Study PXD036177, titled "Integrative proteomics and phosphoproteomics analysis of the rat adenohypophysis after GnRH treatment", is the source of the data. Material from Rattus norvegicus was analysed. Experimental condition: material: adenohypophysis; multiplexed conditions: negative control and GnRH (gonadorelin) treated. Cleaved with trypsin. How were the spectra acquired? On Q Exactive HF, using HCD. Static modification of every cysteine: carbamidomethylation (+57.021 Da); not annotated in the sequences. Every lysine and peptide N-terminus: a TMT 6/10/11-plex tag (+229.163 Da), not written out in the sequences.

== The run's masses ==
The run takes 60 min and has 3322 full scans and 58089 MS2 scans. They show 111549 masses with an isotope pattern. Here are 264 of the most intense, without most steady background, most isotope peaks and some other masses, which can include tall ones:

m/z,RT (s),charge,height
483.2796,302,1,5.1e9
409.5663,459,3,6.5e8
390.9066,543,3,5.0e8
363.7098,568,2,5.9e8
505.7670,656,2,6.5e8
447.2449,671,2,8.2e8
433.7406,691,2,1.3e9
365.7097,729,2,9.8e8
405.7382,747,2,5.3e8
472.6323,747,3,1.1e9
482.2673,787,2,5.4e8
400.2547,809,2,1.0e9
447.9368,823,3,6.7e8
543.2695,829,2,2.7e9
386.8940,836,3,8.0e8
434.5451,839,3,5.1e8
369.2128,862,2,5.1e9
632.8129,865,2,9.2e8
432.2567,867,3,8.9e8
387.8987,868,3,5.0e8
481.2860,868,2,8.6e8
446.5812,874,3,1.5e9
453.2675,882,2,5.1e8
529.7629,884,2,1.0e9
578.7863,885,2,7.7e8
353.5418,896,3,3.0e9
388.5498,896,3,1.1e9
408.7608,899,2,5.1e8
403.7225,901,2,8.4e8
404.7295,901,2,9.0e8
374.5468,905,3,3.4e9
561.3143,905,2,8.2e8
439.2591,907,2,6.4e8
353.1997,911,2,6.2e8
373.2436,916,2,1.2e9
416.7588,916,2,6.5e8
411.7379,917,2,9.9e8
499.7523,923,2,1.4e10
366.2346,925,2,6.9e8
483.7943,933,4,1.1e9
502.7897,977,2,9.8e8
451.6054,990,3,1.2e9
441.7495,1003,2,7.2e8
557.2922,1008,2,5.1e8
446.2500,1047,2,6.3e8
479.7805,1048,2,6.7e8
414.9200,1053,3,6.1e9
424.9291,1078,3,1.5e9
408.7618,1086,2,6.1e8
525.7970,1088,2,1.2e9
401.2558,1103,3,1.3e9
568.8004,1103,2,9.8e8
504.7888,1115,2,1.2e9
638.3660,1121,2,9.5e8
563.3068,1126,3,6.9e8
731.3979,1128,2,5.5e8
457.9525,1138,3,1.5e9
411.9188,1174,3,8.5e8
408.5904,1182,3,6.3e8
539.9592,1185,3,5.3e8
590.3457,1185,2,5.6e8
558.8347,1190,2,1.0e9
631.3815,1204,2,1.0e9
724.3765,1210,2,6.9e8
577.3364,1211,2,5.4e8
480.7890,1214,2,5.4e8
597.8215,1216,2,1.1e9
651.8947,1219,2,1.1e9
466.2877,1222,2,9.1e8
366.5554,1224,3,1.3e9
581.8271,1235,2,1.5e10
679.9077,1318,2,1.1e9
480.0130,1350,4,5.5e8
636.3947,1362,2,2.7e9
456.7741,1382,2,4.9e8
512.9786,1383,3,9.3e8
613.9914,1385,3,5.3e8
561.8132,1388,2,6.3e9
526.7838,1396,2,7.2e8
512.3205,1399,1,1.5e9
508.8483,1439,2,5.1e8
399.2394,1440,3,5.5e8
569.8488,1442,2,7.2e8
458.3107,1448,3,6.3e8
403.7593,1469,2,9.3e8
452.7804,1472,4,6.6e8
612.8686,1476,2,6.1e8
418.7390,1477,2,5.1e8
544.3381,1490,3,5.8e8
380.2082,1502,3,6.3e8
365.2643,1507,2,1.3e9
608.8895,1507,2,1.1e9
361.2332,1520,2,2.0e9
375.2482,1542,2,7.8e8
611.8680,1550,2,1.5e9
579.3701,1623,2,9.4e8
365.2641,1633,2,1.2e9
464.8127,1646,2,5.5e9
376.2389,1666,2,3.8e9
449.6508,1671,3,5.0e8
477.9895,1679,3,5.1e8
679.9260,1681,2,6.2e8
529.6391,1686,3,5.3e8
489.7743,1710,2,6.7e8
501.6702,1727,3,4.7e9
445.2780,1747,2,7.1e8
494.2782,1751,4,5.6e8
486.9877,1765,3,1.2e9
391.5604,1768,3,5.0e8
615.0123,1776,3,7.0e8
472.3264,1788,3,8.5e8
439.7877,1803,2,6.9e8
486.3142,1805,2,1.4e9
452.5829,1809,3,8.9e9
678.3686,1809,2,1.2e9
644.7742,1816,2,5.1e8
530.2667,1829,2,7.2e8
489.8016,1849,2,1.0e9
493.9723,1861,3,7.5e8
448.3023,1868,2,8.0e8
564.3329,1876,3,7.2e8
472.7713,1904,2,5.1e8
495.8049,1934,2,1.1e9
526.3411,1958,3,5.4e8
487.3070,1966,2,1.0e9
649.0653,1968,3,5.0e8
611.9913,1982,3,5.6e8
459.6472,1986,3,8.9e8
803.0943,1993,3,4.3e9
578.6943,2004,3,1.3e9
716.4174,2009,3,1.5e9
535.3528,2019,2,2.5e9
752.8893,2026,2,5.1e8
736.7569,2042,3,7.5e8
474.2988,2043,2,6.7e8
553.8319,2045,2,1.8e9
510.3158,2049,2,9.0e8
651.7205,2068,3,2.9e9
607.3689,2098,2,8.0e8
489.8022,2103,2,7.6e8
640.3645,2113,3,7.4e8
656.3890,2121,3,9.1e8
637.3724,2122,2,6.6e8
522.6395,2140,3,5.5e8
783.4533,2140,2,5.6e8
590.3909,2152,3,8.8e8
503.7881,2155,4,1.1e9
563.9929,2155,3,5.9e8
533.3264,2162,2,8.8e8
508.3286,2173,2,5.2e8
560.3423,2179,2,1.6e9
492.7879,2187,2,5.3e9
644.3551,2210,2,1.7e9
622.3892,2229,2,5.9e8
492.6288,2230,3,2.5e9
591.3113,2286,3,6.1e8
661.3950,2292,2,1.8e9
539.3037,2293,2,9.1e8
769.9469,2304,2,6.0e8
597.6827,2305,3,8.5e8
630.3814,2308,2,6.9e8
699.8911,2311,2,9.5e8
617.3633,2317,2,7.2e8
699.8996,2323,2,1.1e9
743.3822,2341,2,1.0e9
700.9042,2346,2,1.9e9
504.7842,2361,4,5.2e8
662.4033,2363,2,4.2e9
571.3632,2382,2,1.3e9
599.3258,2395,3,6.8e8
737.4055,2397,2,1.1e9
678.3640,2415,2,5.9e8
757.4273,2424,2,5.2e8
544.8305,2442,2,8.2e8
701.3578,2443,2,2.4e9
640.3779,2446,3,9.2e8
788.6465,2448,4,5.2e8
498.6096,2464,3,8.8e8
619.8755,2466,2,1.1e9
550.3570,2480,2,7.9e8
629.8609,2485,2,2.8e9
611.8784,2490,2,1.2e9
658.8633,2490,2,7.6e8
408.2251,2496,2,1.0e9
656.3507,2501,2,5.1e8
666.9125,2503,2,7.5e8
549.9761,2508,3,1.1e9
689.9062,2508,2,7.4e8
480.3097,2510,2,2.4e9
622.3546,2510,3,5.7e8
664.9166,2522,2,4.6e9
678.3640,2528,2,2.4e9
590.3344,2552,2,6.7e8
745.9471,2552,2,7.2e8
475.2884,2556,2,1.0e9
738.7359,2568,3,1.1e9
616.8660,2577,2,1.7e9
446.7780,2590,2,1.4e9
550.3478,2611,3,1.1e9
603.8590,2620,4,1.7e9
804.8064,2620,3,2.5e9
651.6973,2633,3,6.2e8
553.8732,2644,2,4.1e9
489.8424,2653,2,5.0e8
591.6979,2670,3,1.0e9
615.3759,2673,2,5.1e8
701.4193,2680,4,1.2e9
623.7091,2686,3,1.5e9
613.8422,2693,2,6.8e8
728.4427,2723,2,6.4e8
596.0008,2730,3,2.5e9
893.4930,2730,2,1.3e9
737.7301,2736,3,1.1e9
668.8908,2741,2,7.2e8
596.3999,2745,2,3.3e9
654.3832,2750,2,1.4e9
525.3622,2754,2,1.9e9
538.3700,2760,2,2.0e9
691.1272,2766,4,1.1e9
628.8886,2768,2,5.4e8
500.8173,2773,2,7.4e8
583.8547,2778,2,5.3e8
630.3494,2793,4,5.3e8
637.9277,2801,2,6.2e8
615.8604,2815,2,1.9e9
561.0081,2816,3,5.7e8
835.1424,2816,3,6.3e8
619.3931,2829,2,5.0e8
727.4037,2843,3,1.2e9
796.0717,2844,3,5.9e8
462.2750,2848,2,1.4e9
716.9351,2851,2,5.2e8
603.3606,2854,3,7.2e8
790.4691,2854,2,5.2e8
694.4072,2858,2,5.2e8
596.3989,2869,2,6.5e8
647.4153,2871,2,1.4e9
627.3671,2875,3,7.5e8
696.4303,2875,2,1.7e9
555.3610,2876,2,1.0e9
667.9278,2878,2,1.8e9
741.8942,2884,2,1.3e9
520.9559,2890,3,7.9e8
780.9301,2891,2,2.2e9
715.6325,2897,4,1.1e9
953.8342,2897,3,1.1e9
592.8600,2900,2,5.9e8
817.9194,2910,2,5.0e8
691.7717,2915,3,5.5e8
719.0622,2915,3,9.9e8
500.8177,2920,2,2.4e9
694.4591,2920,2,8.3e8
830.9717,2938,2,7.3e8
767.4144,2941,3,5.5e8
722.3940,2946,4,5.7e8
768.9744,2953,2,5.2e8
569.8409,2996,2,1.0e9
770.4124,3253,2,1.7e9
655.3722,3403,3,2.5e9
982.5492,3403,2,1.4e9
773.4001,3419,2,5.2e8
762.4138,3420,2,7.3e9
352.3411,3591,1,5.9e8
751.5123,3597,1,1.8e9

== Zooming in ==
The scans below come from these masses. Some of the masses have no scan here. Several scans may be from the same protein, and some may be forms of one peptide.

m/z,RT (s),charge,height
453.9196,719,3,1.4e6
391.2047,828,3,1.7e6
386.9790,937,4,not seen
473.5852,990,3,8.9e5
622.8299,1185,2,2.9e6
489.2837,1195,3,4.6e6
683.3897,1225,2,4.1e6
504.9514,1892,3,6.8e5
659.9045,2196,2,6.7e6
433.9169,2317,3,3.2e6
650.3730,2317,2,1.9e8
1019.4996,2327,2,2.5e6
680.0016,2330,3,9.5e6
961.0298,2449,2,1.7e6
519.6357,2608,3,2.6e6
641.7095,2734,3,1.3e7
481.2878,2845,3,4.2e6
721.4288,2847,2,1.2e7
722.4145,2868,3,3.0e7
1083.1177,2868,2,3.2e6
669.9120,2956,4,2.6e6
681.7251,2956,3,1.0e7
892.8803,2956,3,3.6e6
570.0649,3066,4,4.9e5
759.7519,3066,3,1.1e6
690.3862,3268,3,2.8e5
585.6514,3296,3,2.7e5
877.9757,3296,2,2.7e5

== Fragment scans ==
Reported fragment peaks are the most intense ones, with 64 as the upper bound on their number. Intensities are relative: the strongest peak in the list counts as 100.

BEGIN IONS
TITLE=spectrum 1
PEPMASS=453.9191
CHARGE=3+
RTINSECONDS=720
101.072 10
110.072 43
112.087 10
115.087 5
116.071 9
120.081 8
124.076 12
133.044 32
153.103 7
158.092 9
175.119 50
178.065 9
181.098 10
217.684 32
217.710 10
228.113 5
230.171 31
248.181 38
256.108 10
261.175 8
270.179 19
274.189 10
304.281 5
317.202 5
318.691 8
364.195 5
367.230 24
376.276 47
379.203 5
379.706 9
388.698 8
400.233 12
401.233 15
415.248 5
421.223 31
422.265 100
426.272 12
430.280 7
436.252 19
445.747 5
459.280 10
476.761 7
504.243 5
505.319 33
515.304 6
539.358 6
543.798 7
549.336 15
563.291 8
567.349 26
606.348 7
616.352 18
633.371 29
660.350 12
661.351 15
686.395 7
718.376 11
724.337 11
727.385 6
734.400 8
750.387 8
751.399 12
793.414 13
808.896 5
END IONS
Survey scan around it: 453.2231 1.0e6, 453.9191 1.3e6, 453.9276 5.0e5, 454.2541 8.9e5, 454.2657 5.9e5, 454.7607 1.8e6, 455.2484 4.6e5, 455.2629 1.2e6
First choice: HSICQEK
How sure: confident, 98%
Source protein: Sterile alpha motif domain containing 9 like (Samd9l, A0A8I6AKY8)
Peaks accounted for: 101.072 (immonium Q); 110.072 (immonium H); 133.044 (immonium C(cam)); 230.171 (intact tag); 364.195 (b4(2+)); 367.230 (b1); 376.276 (y1); 388.698 (y4-NH3(2+)); 426.272 (a2); 436.252 (b2-H2O); 505.319 (y2); 539.358 (a3); 549.336 (b3-H2O); 567.349 (b3); 616.352 (y3-NH3); 633.371 (y3); 727.385 (b4); 793.414 (y4)

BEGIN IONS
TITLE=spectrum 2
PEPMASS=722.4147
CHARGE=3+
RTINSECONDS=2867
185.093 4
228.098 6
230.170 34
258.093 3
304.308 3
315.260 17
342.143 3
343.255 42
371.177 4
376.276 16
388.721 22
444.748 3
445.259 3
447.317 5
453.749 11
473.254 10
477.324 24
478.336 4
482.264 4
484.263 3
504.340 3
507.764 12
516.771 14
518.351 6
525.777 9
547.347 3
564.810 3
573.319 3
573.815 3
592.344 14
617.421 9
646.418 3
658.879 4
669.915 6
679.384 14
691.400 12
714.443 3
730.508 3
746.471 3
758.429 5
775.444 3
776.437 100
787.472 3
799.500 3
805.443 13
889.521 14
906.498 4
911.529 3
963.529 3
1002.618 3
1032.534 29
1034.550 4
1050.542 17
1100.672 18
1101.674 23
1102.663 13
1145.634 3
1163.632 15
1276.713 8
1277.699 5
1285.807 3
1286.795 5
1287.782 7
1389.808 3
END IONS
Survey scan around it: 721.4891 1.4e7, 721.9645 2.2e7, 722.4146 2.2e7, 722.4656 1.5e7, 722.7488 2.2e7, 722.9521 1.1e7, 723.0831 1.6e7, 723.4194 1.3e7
First choice: TFNVNTGSLLLPSDTK
How sure: confident, 99%
Source protein: X-ray repair cross-complementing protein 6 (G22p1, Q8VIB1)
Peaks accounted for: 185.093 (internal PS); 230.170 (intact tag); 376.276 (y1); 388.721 (y5(2+)); 445.259 (y6(2+)); 477.324 (y2); 592.344 (y3); 679.384 (y4); 691.400 (b4); 758.429 (y5-H2O); 776.437 (y5); 805.443 (b5); 889.521 (y6); 906.498 (b6); 1002.618 (y7); 1032.534 (b8-H2O); 1050.542 (b8); 1145.634 (b9-H2O); 1163.632 (b9); 1276.713 (b10); 1389.808 (b11)

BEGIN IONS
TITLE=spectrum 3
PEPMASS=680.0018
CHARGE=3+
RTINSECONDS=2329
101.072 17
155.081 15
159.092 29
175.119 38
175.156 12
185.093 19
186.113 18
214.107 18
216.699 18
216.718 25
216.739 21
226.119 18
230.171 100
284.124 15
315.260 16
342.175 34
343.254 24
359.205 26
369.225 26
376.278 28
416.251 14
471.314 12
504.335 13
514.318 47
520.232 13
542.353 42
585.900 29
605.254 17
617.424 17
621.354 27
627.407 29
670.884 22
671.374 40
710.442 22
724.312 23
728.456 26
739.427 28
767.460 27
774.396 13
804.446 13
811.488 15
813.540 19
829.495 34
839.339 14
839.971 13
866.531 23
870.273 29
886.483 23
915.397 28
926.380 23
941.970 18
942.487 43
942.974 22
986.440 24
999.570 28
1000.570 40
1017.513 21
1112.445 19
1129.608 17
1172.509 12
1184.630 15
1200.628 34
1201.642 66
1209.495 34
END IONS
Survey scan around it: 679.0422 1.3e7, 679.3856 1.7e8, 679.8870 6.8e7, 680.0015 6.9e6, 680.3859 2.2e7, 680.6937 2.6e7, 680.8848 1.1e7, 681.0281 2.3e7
First choice: GLNLTTPGESDGFCANR
How sure: confident, 98%
Source protein: Coronin-7 (Coro7, O35828)
Peaks accounted for: 175.119 (y1); 230.171 (intact tag); 284.124 (internal PGE); 514.318 (b3); 520.232 (y4); 605.254 (y11(2+)); 627.407 (b4); 710.442 (b5-H2O); 724.312 (y6); 728.456 (b5); 811.488 (b6-H2O); 829.495 (b6); 839.339 (y7); 926.380 (y8); 1112.445 (y10); 1209.495 (y11)

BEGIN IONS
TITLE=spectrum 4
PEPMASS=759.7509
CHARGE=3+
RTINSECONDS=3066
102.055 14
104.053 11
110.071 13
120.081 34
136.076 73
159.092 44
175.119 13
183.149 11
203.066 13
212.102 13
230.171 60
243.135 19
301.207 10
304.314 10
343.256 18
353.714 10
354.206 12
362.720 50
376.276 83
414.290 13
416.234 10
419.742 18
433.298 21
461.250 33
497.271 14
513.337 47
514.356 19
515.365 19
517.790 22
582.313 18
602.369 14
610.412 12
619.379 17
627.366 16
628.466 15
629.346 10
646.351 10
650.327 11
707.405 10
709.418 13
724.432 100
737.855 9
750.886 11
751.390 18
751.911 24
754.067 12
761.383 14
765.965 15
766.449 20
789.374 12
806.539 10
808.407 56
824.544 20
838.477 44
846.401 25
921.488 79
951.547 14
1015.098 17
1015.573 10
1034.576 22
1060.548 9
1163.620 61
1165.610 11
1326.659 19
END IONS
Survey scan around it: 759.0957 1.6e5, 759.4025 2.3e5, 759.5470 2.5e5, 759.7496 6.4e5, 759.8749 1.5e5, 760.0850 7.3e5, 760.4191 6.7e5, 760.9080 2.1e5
First choice: ADTFSGLLEYLNPNHK
How sure: confident, 99%
Source protein: Sterile alpha motif domain containing 9 like (Samd9l, A0A8I6AKY8)
Peaks accounted for: 102.055 (immonium E); 110.071 (immonium H); 120.081 (immonium F); 136.076 (immonium Y); 212.102 (internal NP); 230.171 (intact tag); 243.135 (internal LE); 301.207 (b1); 354.206 (y4-NH3(2+)); 362.720 (y4(2+)); 376.276 (y1); 416.234 (b2); 419.742 (y5(2+)); 513.337 (y2); 707.405 (y4-NH3); 724.432 (y4); 751.390 (b5); 754.067 (prec-NH3(3+)); 808.407 (b6); 838.477 (y5); 921.488 (b7); 951.547 (y6); 1034.576 (b8); 1163.620 (b9)

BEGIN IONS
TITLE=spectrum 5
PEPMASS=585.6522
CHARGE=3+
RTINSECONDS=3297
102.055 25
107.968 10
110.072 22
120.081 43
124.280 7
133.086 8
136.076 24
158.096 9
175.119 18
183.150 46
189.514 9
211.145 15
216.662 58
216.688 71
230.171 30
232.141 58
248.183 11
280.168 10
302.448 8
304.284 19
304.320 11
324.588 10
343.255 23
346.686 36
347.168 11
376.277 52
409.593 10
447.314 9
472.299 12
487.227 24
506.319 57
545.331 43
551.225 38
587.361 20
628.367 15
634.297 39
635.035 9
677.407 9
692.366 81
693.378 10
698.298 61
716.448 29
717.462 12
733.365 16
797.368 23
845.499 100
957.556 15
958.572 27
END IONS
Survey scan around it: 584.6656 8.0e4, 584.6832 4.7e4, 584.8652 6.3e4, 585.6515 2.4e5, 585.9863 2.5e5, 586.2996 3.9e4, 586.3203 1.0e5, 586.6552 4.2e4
First choice: LYPLEIVFGM[Oxidation]N[Deamidated]GR
How sure: confident, 99%
Source protein: Ribosomal RNA-processing protein 40 (Exosc3, D3ZT51)
Peaks accounted for: 102.055 (immonium E); 120.081 (immonium F); 136.076 (immonium Y); 175.119 (y1); 230.171 (intact tag); 232.141 (y2); 343.255 (b1); 347.168 (y3); 487.227 (y5-CH4SO); 506.319 (b2); 551.225 (y5); 634.297 (y6-CH4SO); 698.298 (y6); 716.448 (b4); 733.365 (y7-CH4SO); 797.368 (y7); 845.499 (b5)

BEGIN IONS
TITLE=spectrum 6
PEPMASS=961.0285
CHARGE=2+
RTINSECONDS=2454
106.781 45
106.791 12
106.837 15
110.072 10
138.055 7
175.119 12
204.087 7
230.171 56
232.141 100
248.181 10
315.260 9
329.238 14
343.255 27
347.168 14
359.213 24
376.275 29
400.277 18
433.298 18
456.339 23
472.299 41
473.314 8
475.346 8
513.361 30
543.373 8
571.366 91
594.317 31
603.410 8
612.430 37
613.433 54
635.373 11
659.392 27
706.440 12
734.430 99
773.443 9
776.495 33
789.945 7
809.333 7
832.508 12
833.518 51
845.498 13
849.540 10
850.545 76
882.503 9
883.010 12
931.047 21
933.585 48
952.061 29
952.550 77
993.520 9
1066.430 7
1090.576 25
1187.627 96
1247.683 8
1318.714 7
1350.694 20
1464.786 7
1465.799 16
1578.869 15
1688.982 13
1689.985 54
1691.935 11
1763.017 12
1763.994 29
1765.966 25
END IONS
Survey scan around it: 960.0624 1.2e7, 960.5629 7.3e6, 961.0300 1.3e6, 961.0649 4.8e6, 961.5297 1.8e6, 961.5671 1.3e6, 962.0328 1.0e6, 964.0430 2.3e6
First choice: ELVYPPGYNPEGK
How sure: confident, 99%
Source protein: X-ray repair cross-complementing protein 6 (G22p1, Q8VIB1)
Peaks accounted for: 230.171 (intact tag); 359.213 (b1); 376.275 (y1); 433.298 (y2); 472.299 (b2); 543.373 (a3); 571.366 (b3); 594.317 (y9(2+)); 659.392 (y4); 734.430 (b4); 773.443 (y5); 993.520 (y7); 1090.576 (y8); 1187.627 (y9); 1350.694 (y10)

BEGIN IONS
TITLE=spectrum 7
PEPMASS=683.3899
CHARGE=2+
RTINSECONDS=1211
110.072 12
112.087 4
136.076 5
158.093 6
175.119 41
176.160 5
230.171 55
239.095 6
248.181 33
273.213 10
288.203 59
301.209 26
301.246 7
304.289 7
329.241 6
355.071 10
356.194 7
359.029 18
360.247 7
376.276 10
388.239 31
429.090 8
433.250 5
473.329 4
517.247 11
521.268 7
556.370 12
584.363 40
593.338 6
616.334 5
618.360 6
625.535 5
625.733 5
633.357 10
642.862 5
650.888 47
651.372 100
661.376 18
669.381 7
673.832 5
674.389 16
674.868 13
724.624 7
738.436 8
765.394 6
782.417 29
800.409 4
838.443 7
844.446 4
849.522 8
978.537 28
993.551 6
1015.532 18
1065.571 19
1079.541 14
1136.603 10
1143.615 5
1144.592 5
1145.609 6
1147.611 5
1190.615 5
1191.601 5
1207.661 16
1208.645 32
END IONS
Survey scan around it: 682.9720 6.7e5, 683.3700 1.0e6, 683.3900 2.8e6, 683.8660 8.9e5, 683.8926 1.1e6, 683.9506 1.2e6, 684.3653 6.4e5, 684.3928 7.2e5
First choice: ASPVPGPGTPTR
How sure: confident, 99%
Source protein: TBC1 domain family, member 10b (Predicted) (Tbc1d10b, A6I9M3)
Peaks accounted for: 112.087 (immonium R-NH3); 158.093 (y1-NH3); 175.119 (y1); 230.171 (intact tag); 273.213 (a1); 301.209 (b1); 356.194 (y3-NH3); 360.247 (a2); 388.239 (b2); 556.370 (a4); 584.363 (b4); 674.389 (prec-H2O(2+)); 738.436 (b6); 765.394 (y8-NH3); 782.417 (y8); 978.537 (y10); 993.551 (b9); 1065.571 (y11)

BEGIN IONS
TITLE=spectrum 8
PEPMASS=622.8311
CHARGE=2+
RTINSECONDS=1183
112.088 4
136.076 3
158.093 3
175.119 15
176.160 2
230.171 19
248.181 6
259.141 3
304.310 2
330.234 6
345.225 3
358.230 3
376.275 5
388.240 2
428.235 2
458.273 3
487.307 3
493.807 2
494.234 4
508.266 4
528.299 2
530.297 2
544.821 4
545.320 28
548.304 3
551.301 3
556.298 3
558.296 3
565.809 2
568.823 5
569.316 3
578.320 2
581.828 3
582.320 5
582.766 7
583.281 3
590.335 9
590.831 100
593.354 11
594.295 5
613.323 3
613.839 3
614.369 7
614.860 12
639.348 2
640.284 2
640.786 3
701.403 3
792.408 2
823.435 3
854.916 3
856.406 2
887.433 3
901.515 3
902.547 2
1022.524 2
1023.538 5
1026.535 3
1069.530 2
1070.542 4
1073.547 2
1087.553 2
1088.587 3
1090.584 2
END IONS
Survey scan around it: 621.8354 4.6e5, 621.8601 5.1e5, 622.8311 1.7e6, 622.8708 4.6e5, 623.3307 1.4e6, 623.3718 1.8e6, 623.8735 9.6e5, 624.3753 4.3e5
First choice: QM[Oxidation]TYSLTR
How sure: fairly confident, 90%
Source protein: Mitochondrial dicarboxylate carrier (Slc25a10, O89035)
Peaks accounted for: 112.088 (immonium R-NH3); 136.076 (immonium Y); 158.093 (y1-NH3); 175.119 (y1); 230.171 (intact tag); 259.141 (y2-NH3); 330.234 (a1); 358.230 (b1); 458.273 (y4-H2O); 578.320 (a3); 590.831 (prec-CH4SO(2+)); 639.348 (y5); 792.408 (b5-CH4SO); 823.435 (y7-CH4SO); 856.406 (b5); 887.433 (y7); 1070.542 (b7)

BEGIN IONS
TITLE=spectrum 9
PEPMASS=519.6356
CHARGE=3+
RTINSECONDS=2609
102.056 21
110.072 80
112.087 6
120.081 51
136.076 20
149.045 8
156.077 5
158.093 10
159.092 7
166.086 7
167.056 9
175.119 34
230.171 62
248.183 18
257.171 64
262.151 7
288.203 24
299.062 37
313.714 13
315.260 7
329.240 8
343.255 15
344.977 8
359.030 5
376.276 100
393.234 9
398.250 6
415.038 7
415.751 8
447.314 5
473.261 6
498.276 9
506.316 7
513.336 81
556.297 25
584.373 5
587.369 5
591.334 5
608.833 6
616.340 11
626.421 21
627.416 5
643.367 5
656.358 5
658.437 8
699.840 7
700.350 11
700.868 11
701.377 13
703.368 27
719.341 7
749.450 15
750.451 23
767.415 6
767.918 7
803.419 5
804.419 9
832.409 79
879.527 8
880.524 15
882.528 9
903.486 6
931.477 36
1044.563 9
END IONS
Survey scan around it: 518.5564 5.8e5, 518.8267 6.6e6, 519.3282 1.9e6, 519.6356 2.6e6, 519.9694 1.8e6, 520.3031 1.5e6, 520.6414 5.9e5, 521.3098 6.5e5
First choice: YYFEVLHK
How sure: confident, 99%
Source protein: Beta-1,4-N-acetylgalactosaminyltransferase (B4galnt3, F1M021)
Peaks accounted for: 102.056 (immonium E); 110.072 (immonium H); 120.081 (immonium F); 136.076 (immonium Y); 230.171 (intact tag); 257.171 (y2(2+)); 313.714 (y3(2+)); 376.276 (y1); 393.234 (b1); 513.336 (y2); 556.297 (b2); 626.421 (y3); 703.368 (b3); 804.419 (a4); 832.409 (b4); 903.486 (a5); 931.477 (b5); 1044.563 (b6)

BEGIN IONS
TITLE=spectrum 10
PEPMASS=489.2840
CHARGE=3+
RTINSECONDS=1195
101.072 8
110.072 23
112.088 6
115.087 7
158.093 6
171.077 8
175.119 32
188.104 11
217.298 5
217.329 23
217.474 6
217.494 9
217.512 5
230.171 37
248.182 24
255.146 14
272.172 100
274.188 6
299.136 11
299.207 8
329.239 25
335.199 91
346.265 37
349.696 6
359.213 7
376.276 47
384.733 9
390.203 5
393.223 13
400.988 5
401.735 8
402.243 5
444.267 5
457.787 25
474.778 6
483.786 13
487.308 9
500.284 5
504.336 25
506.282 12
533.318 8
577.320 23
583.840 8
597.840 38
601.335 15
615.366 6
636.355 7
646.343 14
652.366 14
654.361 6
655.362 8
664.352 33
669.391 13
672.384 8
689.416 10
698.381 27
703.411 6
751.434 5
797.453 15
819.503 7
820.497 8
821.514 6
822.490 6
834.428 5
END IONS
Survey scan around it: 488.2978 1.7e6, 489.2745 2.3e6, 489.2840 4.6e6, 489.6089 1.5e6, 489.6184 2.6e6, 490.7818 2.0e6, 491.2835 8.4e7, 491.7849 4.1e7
First choice: RPADVPTVEPR
How sure: confident, 99%
Source protein: Capping protein inhibiting regulator of actin dynamics (Cracd, A0ABK0LCY4)
Peaks accounted for: 112.088 (immonium R-NH3); 158.093 (y1-NH3); 175.119 (y1); 230.171 (intact tag); 255.146 (y2-NH3); 272.172 (y2); 335.199 (b4(2+)); 349.696 (y6(2+)); 384.733 (b5(2+)); 474.778 (b7-H2O(2+)); 483.786 (b7(2+)); 500.284 (y4); 533.318 (b8(2+)); 597.840 (b9(2+)); 601.335 (y5); 652.366 (b4-NH3); 669.391 (b4); 698.381 (y6); 751.434 (b5-NH3); 797.453 (y7)

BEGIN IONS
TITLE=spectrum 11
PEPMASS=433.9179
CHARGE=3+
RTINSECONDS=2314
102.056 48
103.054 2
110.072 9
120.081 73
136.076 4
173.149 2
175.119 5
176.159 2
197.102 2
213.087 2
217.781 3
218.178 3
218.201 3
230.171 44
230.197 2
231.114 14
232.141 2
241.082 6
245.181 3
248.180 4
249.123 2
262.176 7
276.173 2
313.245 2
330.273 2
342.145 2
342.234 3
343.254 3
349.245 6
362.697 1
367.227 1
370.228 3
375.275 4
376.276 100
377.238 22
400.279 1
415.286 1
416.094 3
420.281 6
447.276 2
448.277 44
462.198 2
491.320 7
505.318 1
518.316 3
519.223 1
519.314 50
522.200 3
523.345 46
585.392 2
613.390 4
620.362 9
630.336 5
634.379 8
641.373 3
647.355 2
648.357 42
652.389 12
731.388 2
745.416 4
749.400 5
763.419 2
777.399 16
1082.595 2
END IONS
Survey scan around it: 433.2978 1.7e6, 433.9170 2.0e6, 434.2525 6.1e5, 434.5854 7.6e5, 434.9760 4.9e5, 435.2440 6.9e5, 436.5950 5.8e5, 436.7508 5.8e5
First choice: FAAEEFK
How sure: confident, 98%
Source protein: Ubiquitin-fold modifier 1 (Ufm1, Q5BJP3)
Peaks accounted for: 102.056 (immonium E); 120.081 (immonium F); 230.171 (intact tag); 262.176 (y2(2+)); 349.245 (a1); 376.276 (y1); 377.238 (b1); 420.281 (a2); 448.277 (b2); 491.320 (a3); 519.314 (b3); 523.345 (y2); 620.362 (a4); 634.379 (y3-H2O); 648.357 (b4); 652.389 (y3); 749.400 (a5); 763.419 (y4-H2O); 777.399 (b5)

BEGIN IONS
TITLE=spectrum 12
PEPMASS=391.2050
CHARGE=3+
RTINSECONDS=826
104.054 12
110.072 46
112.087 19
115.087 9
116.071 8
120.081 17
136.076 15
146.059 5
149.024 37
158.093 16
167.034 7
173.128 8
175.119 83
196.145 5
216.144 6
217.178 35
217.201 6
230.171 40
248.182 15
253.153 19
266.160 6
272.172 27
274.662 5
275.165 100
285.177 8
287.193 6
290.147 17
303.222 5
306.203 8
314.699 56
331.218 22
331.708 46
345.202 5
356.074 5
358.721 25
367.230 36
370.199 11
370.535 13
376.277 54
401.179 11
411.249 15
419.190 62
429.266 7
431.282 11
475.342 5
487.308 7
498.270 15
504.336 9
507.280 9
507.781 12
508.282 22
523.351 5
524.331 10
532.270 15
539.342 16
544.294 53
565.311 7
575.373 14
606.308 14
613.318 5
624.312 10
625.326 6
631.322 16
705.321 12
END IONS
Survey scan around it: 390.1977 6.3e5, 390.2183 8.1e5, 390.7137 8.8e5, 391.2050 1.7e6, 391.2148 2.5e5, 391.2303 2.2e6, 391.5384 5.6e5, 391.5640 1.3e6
First choice: unidentified

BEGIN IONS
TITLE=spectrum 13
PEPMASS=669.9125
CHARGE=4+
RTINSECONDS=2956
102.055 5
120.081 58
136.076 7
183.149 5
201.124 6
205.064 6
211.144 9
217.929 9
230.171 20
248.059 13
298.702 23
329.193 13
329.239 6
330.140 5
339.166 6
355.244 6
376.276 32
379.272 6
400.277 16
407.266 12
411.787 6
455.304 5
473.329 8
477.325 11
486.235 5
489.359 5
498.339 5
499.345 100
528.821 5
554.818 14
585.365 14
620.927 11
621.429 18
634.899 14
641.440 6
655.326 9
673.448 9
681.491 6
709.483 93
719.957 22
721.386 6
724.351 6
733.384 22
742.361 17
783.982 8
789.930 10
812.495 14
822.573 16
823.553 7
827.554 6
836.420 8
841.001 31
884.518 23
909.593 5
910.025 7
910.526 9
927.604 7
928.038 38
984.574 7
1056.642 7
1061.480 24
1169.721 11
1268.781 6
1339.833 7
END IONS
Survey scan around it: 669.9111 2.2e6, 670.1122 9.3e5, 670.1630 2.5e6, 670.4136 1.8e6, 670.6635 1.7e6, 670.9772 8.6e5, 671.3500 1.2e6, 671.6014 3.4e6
First choice: VAVPLLSSGGQVAVLELQKPGR
How sure: confident, 99%
Source protein: Coronin-7 (Coro7, O35828)
Peaks accounted for: 102.055 (immonium E); 183.149 (internal PL-CO); 201.124 (internal LS); 211.144 (internal PL); 230.171 (intact tag); 329.193 (y3); 329.239 (b1); 330.140 (internal SGGQ); 400.277 (b2); 499.345 (b3); 528.821 (y7(2+)); 585.365 (y8(2+)); 634.899 (y9(2+)); 681.491 (a5); 709.483 (b5); 719.957 (y11(2+)); 783.982 (y12(2+)); 812.495 (y13(2+)); 822.573 (b6); 841.001 (y14(2+)); 884.518 (y15(2+)); 909.593 (b7); 927.604 (y6); 928.038 (y16(2+)); 984.574 (y17(2+)); 1056.642 (y7); 1169.721 (y8); 1268.781 (y9); 1339.833 (y10)

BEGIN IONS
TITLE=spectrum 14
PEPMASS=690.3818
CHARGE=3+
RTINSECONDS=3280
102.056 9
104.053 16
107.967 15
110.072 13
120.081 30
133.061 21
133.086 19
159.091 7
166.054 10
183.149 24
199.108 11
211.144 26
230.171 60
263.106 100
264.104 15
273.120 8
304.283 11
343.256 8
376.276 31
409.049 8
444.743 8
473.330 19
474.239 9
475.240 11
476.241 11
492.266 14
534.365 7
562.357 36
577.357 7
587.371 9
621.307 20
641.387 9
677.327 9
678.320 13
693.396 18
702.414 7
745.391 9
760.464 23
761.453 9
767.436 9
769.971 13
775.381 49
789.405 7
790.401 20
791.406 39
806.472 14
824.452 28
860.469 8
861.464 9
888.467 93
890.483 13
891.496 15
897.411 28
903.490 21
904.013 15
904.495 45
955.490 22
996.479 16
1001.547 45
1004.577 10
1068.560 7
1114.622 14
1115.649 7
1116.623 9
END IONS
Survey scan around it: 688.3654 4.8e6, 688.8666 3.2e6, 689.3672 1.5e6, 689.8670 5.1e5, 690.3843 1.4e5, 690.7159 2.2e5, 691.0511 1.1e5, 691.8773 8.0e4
First choice: FDEPGLILMGFKPM[Oxidation]
How sure: fairly confident, 95%
Source protein: X-ray repair cross-complementing protein 6 (G22p1, Q8VIB1)
Peaks accounted for: 102.056 (immonium E); 104.053 (immonium M); 120.081 (immonium F); 166.054 (y1); 199.108 (y2-CH4SO); 230.171 (intact tag); 263.106 (y2); 492.266 (b2); 562.357 (internal GFK); 621.307 (b3); 693.396 (internal MGFK); 767.436 (y4); 775.381 (b5); 824.452 (y5); 860.469 (a6); 888.467 (b6); 891.496 (y6-CH4SO); 904.013 (b12(2+)); 955.490 (y6); 1001.547 (b7); 1004.577 (y7-CH4SO); 1068.560 (y7); 1114.622 (b8)

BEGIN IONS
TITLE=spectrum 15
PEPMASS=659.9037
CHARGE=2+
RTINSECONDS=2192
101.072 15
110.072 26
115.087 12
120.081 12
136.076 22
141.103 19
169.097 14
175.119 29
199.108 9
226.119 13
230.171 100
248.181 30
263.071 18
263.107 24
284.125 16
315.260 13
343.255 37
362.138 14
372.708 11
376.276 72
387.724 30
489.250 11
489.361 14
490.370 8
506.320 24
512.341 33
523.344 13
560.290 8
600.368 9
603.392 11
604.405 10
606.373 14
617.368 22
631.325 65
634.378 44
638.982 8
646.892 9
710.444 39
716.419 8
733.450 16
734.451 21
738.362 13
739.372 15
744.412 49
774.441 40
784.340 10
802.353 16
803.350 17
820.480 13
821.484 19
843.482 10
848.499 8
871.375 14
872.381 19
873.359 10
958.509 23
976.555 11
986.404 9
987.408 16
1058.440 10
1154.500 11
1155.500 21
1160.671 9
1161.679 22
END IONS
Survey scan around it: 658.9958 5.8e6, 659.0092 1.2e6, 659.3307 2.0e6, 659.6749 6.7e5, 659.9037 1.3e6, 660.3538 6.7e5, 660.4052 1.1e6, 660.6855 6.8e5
First choice: LQELTEK
How sure: tentative, 55%
Other candidates: LQEITEK (doubtful, 30%)
Source protein: Sterile alpha motif domain containing 9 like (Samd9l, A0A8I6AKY8) (or a close relative)
Peaks accounted for (first sequence): 101.072 (immonium Q); 230.171 (intact tag); 315.260 (a1); 343.255 (b1); 376.276 (y1); 606.373 (y3); 848.499 (y5); 976.555 (y6)

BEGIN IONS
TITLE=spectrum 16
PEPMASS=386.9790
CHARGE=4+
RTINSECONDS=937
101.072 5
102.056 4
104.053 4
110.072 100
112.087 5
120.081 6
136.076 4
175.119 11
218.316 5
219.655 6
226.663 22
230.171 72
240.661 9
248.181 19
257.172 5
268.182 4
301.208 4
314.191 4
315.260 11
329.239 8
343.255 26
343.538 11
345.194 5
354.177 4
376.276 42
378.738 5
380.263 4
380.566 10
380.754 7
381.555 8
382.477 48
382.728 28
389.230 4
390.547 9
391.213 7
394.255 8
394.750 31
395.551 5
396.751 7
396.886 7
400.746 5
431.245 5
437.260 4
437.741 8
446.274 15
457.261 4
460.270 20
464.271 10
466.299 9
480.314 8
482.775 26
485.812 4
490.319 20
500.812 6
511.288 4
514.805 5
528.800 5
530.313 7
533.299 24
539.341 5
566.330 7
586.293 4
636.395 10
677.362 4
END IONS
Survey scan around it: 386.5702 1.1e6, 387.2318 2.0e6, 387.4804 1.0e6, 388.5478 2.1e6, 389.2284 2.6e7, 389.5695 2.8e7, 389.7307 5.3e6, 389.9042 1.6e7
First choice: IHTGDRPYK
How sure: confident, 99%
Source protein: Zinc finger protein 362 (Zfp362, D4A633)
Peaks accounted for: 110.072 (immonium H); 112.087 (immonium R-NH3); 136.076 (immonium Y); 230.171 (intact tag); 240.661 (b2(2+)); 315.260 (a1); 343.255 (b1); 376.276 (y1); 382.477 (prec-H2O(4+)); 382.728 (prec-NH3(4+)); 390.547 (b8(3+)); 396.751 (y4(2+)); 480.314 (b2); 482.775 (y6(2+)); 533.299 (y7(2+)); 539.341 (y2); 636.395 (y3)

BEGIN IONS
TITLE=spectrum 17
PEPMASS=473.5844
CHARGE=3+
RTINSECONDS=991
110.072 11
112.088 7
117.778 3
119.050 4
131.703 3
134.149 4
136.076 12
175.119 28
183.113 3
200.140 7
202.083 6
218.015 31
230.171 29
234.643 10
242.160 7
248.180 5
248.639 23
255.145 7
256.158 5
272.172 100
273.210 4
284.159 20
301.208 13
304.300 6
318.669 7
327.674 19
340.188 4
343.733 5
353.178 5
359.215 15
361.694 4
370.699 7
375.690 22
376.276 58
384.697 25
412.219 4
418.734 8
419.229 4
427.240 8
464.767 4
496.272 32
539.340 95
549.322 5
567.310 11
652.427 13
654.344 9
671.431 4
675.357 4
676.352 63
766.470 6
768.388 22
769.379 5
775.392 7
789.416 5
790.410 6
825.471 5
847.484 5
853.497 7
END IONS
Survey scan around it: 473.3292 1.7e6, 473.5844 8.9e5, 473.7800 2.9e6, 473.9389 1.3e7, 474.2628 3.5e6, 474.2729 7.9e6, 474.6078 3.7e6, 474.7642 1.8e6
First choice: unidentified
A peptide near this m/z would explain some peaks: EHASNIYK (3+), giving 376.276 (y1); 496.272 (b2); 539.340 (y2); 567.310 (b3); 652.427 (y3); 654.344 (b4); 766.470 (y4); 768.388 (b5); 853.497 (y5)

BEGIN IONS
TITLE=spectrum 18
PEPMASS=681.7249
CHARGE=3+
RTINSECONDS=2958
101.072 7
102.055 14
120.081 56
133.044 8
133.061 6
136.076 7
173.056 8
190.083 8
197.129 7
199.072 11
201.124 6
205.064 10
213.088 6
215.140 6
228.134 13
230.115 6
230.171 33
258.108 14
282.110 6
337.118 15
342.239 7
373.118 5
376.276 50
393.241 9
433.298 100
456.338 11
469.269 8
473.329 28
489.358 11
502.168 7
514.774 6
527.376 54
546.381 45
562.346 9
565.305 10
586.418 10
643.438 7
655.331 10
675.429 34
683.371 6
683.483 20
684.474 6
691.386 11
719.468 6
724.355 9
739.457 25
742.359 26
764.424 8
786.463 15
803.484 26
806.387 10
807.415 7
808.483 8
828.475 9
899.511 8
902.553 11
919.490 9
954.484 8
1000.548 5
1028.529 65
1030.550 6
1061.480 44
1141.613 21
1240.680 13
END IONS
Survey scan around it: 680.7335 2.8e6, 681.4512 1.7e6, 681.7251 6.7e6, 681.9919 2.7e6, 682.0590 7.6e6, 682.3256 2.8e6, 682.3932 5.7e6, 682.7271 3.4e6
First choice: LLAPDCEIVQELGK
How sure: confident, 99%
Source protein: Ribosomal RNA-processing protein 40 (Exosc3, D3ZT51)
Peaks accounted for: 101.072 (immonium Q); 102.055 (immonium E); 133.044 (immonium C(cam)); 213.088 (internal PD); 228.134 (internal VQ); 230.115 (internal QE-CO); 230.171 (intact tag); 258.108 (internal QE); 373.118 (internal PDC); 376.276 (y1); 393.241 (y5-H2O(2+)); 433.298 (y2); 456.338 (b2); 527.376 (b3); 546.381 (y3); 675.429 (y4); 739.457 (b5); 786.463 (y5-NH3); 803.484 (y5); 902.553 (y6); 1028.529 (b7); 1141.613 (b8); 1240.680 (b9)

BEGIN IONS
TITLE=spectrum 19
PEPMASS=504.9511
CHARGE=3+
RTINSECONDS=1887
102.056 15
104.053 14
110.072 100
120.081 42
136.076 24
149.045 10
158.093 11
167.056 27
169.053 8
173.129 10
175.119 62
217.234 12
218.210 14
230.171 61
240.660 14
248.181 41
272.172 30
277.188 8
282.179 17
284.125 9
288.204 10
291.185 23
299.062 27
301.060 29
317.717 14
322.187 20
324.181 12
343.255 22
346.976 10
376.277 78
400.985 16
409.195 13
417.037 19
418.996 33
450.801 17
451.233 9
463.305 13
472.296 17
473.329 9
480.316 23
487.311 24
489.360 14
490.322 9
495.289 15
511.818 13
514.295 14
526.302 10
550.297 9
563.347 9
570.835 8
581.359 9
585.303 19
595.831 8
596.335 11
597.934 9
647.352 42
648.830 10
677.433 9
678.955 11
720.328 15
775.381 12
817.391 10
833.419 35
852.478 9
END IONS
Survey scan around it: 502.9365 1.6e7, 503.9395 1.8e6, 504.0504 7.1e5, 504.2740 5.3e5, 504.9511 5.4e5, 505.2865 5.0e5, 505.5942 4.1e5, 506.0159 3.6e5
First choice: LHTVGEPVEFR
How sure: confident, 99%
Source protein: Immunoglobulin superfamily member 3 (Igsf3, A0A0G2K7L2)
Peaks accounted for: 102.056 (immonium E); 110.072 (immonium H); 120.081 (immonium F); 158.093 (y1-NH3); 175.119 (y1); 230.171 (intact tag); 240.660 (b2(2+)); 282.179 (b3-H2O(2+)); 284.125 (internal GEP); 291.185 (b3(2+)); 322.187 (y2); 324.181 (y5(2+)); 343.255 (b1); 451.233 (y3); 480.316 (b2); 550.297 (y4); 563.347 (b3-H2O); 581.359 (b3); 596.335 (b9(2+)); 647.352 (y5); 833.419 (y7)

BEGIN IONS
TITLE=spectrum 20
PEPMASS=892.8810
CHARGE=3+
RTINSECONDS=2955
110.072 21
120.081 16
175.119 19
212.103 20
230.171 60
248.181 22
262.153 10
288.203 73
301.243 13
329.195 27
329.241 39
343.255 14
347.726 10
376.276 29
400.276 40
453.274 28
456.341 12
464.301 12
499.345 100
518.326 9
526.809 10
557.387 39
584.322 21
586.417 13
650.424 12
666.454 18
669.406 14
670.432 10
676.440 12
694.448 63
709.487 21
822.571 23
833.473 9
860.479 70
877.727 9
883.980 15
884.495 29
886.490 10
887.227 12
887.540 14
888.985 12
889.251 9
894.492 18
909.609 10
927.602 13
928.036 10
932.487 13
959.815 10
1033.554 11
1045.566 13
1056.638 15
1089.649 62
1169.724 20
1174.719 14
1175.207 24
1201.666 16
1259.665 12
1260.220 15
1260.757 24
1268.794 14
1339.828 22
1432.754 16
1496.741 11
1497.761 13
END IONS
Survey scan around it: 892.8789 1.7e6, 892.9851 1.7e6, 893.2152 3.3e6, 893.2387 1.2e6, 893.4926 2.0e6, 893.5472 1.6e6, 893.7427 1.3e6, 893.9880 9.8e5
Same neutral mass as scan 13, in a different charge state and at about the same time. Shared peaks include scan 13's b7, y3, y6, y7, y8, y9, y10 and y16(2+).
First choice: VAVPLLSSGGQVAVLELQKPGR
How sure: confident, 99%
Source protein: Coronin-7 (Coro7, O35828)
Peaks accounted for: 175.119 (y1); 230.171 (intact tag); 301.243 (a1); 329.195 (y3); 329.241 (b1); 400.276 (b2); 464.301 (y6(2+)); 499.345 (b3); 709.487 (b5); 822.571 (b6); 909.609 (b7); 927.602 (y6); 928.036 (y16(2+)); 1056.638 (y7); 1089.649 (y19(2+)); 1169.724 (y8); 1174.719 (b19(2+)); 1268.794 (y9); 1339.828 (y10)

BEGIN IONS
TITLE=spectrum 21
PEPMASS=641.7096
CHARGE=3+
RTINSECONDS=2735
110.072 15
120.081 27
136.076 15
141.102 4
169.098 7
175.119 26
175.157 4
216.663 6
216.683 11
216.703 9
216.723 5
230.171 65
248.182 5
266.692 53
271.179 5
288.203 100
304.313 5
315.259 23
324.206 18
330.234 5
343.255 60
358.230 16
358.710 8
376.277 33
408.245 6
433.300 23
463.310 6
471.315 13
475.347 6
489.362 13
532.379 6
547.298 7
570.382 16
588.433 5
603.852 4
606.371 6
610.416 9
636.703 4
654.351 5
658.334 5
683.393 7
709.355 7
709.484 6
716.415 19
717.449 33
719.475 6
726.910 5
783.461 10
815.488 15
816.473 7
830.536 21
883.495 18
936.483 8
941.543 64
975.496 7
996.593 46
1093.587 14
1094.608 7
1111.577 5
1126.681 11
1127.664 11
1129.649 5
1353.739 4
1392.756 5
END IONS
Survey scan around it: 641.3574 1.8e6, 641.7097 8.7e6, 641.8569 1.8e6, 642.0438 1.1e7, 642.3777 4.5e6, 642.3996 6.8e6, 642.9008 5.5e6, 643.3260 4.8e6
First choice: QLVFLPYADDKR
How sure: confident, 99%
Source protein: X-ray repair cross-complementing protein 6 (G22p1, Q8VIB1)
Peaks accounted for: 120.081 (immonium F); 136.076 (immonium Y); 175.119 (y1); 230.171 (intact tag); 266.692 (y2(2+)); 324.206 (y3(2+)); 330.234 (a1); 358.230 (b1); 471.315 (b2); 532.379 (y2); 547.298 (y7(2+)); 570.382 (b3); 717.449 (b4); 726.910 (y10(2+)); 830.536 (b5); 1093.587 (y7); 1353.739 (y9)

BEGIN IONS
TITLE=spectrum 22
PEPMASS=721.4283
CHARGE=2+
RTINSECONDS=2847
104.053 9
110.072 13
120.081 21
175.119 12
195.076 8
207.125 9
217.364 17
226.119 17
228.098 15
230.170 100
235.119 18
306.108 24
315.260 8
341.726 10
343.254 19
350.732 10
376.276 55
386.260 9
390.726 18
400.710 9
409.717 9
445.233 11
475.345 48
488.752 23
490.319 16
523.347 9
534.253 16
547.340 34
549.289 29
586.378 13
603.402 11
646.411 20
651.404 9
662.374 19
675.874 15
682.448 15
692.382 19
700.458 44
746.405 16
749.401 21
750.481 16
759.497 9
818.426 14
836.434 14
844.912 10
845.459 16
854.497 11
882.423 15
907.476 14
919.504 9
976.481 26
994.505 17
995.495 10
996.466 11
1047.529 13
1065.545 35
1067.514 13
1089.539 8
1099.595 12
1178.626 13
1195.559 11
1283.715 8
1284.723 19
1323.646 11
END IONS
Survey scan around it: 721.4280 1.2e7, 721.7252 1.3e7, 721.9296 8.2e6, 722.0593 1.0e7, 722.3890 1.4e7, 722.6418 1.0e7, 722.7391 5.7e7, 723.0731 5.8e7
First choice: LFSDVQFK
How sure: confident, 99%
Source protein: X-ray repair cross-complementing protein 6 (G22p1, Q8VIB1)
Peaks accounted for: 120.081 (immonium F); 230.170 (intact tag); 315.260 (a1); 343.254 (b1); 376.276 (y1); 490.319 (b2); 523.347 (y2); 651.404 (y3); 692.382 (b4); 750.481 (y4); 919.504 (b6); 1099.595 (y7)

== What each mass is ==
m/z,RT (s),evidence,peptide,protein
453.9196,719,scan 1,HSICQEK,Samd9l
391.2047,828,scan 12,no label,-
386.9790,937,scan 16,IHTGDRPYK,Zfp362
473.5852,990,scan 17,no label,-
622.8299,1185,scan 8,QM[Oxidation]TYSLTR,Slc25a10
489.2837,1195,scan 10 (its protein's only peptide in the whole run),RPADVPTVEPR,Cracd (rests on one peptide)
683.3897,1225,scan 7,ASPVPGPGTPTR,Tbc1d10b
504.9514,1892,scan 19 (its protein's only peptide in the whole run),LHTVGEPVEFR,Igsf3 (rests on one peptide)
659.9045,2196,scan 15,LQELTEK (I or L uncertain),Samd9l (or a close relative)
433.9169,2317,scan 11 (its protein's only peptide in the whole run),FAAEEFK,Ufm1 (rests on one peptide)
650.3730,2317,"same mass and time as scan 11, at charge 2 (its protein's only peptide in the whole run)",FAAEEFK,Ufm1 (rests on one peptide)
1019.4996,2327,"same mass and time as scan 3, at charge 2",GLNLTTPGESDGFCANR,Coro7
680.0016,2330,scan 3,GLNLTTPGESDGFCANR,Coro7
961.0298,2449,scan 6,ELVYPPGYNPEGK,G22p1
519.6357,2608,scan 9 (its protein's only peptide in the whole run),YYFEVLHK,B4galnt3 (rests on one peptide)
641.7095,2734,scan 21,QLVFLPYADDKR,G22p1
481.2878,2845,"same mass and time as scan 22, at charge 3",LFSDVQFK,G22p1
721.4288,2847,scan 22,LFSDVQFK,G22p1
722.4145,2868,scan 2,TFNVNTGSLLLPSDTK,G22p1
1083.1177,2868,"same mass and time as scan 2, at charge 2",TFNVNTGSLLLPSDTK,G22p1
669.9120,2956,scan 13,VAVPLLSSGGQVAVLELQKPGR,Coro7
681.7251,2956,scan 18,LLAPDCEIVQELGK,Exosc3
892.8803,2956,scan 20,VAVPLLSSGGQVAVLELQKPGR,Coro7
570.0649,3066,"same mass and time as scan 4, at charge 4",ADTFSGLLEYLNPNHK,Samd9l
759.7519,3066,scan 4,ADTFSGLLEYLNPNHK,Samd9l
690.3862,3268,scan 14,FDEPGLILMGFKPM[Oxidation],G22p1
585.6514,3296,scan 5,LYPLEIVFGM[Oxidation]N[Deamidated]GR,Exosc3
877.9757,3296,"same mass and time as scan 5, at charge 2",LYPLEIVFGM[Oxidation]N[Deamidated]GR,Exosc3

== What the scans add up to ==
- Scans 1, 4 and 15: 3 peptides of Sterile alpha motif domain containing 9 like (Samd9l, A0A8I6AKY8). These scans cover residues 47-53, 309-315 and 1323-1338 of its 1574 residues. 1 of the peptides could also come from a close relative.
- Scans 2, 6, 14, 21 and 22: 5 peptides of X-ray repair cross-complementing protein 6 (G22p1, Q8VIB1). These scans cover residues 151-158, 300-315, 338-351, 431-442 and 525-537 of its 609 residues.
- Scans 3, 13 and 20: 2 peptides of Coronin-7 (Coro7, O35828). These scans cover residues 489-505 and 508-529 of its 922 residues.
- Scans 5 and 18: 2 peptides of Ribosomal RNA-processing protein 40 (Exosc3, D3ZT51). These scans cover residues 239-265 of its 304 residues.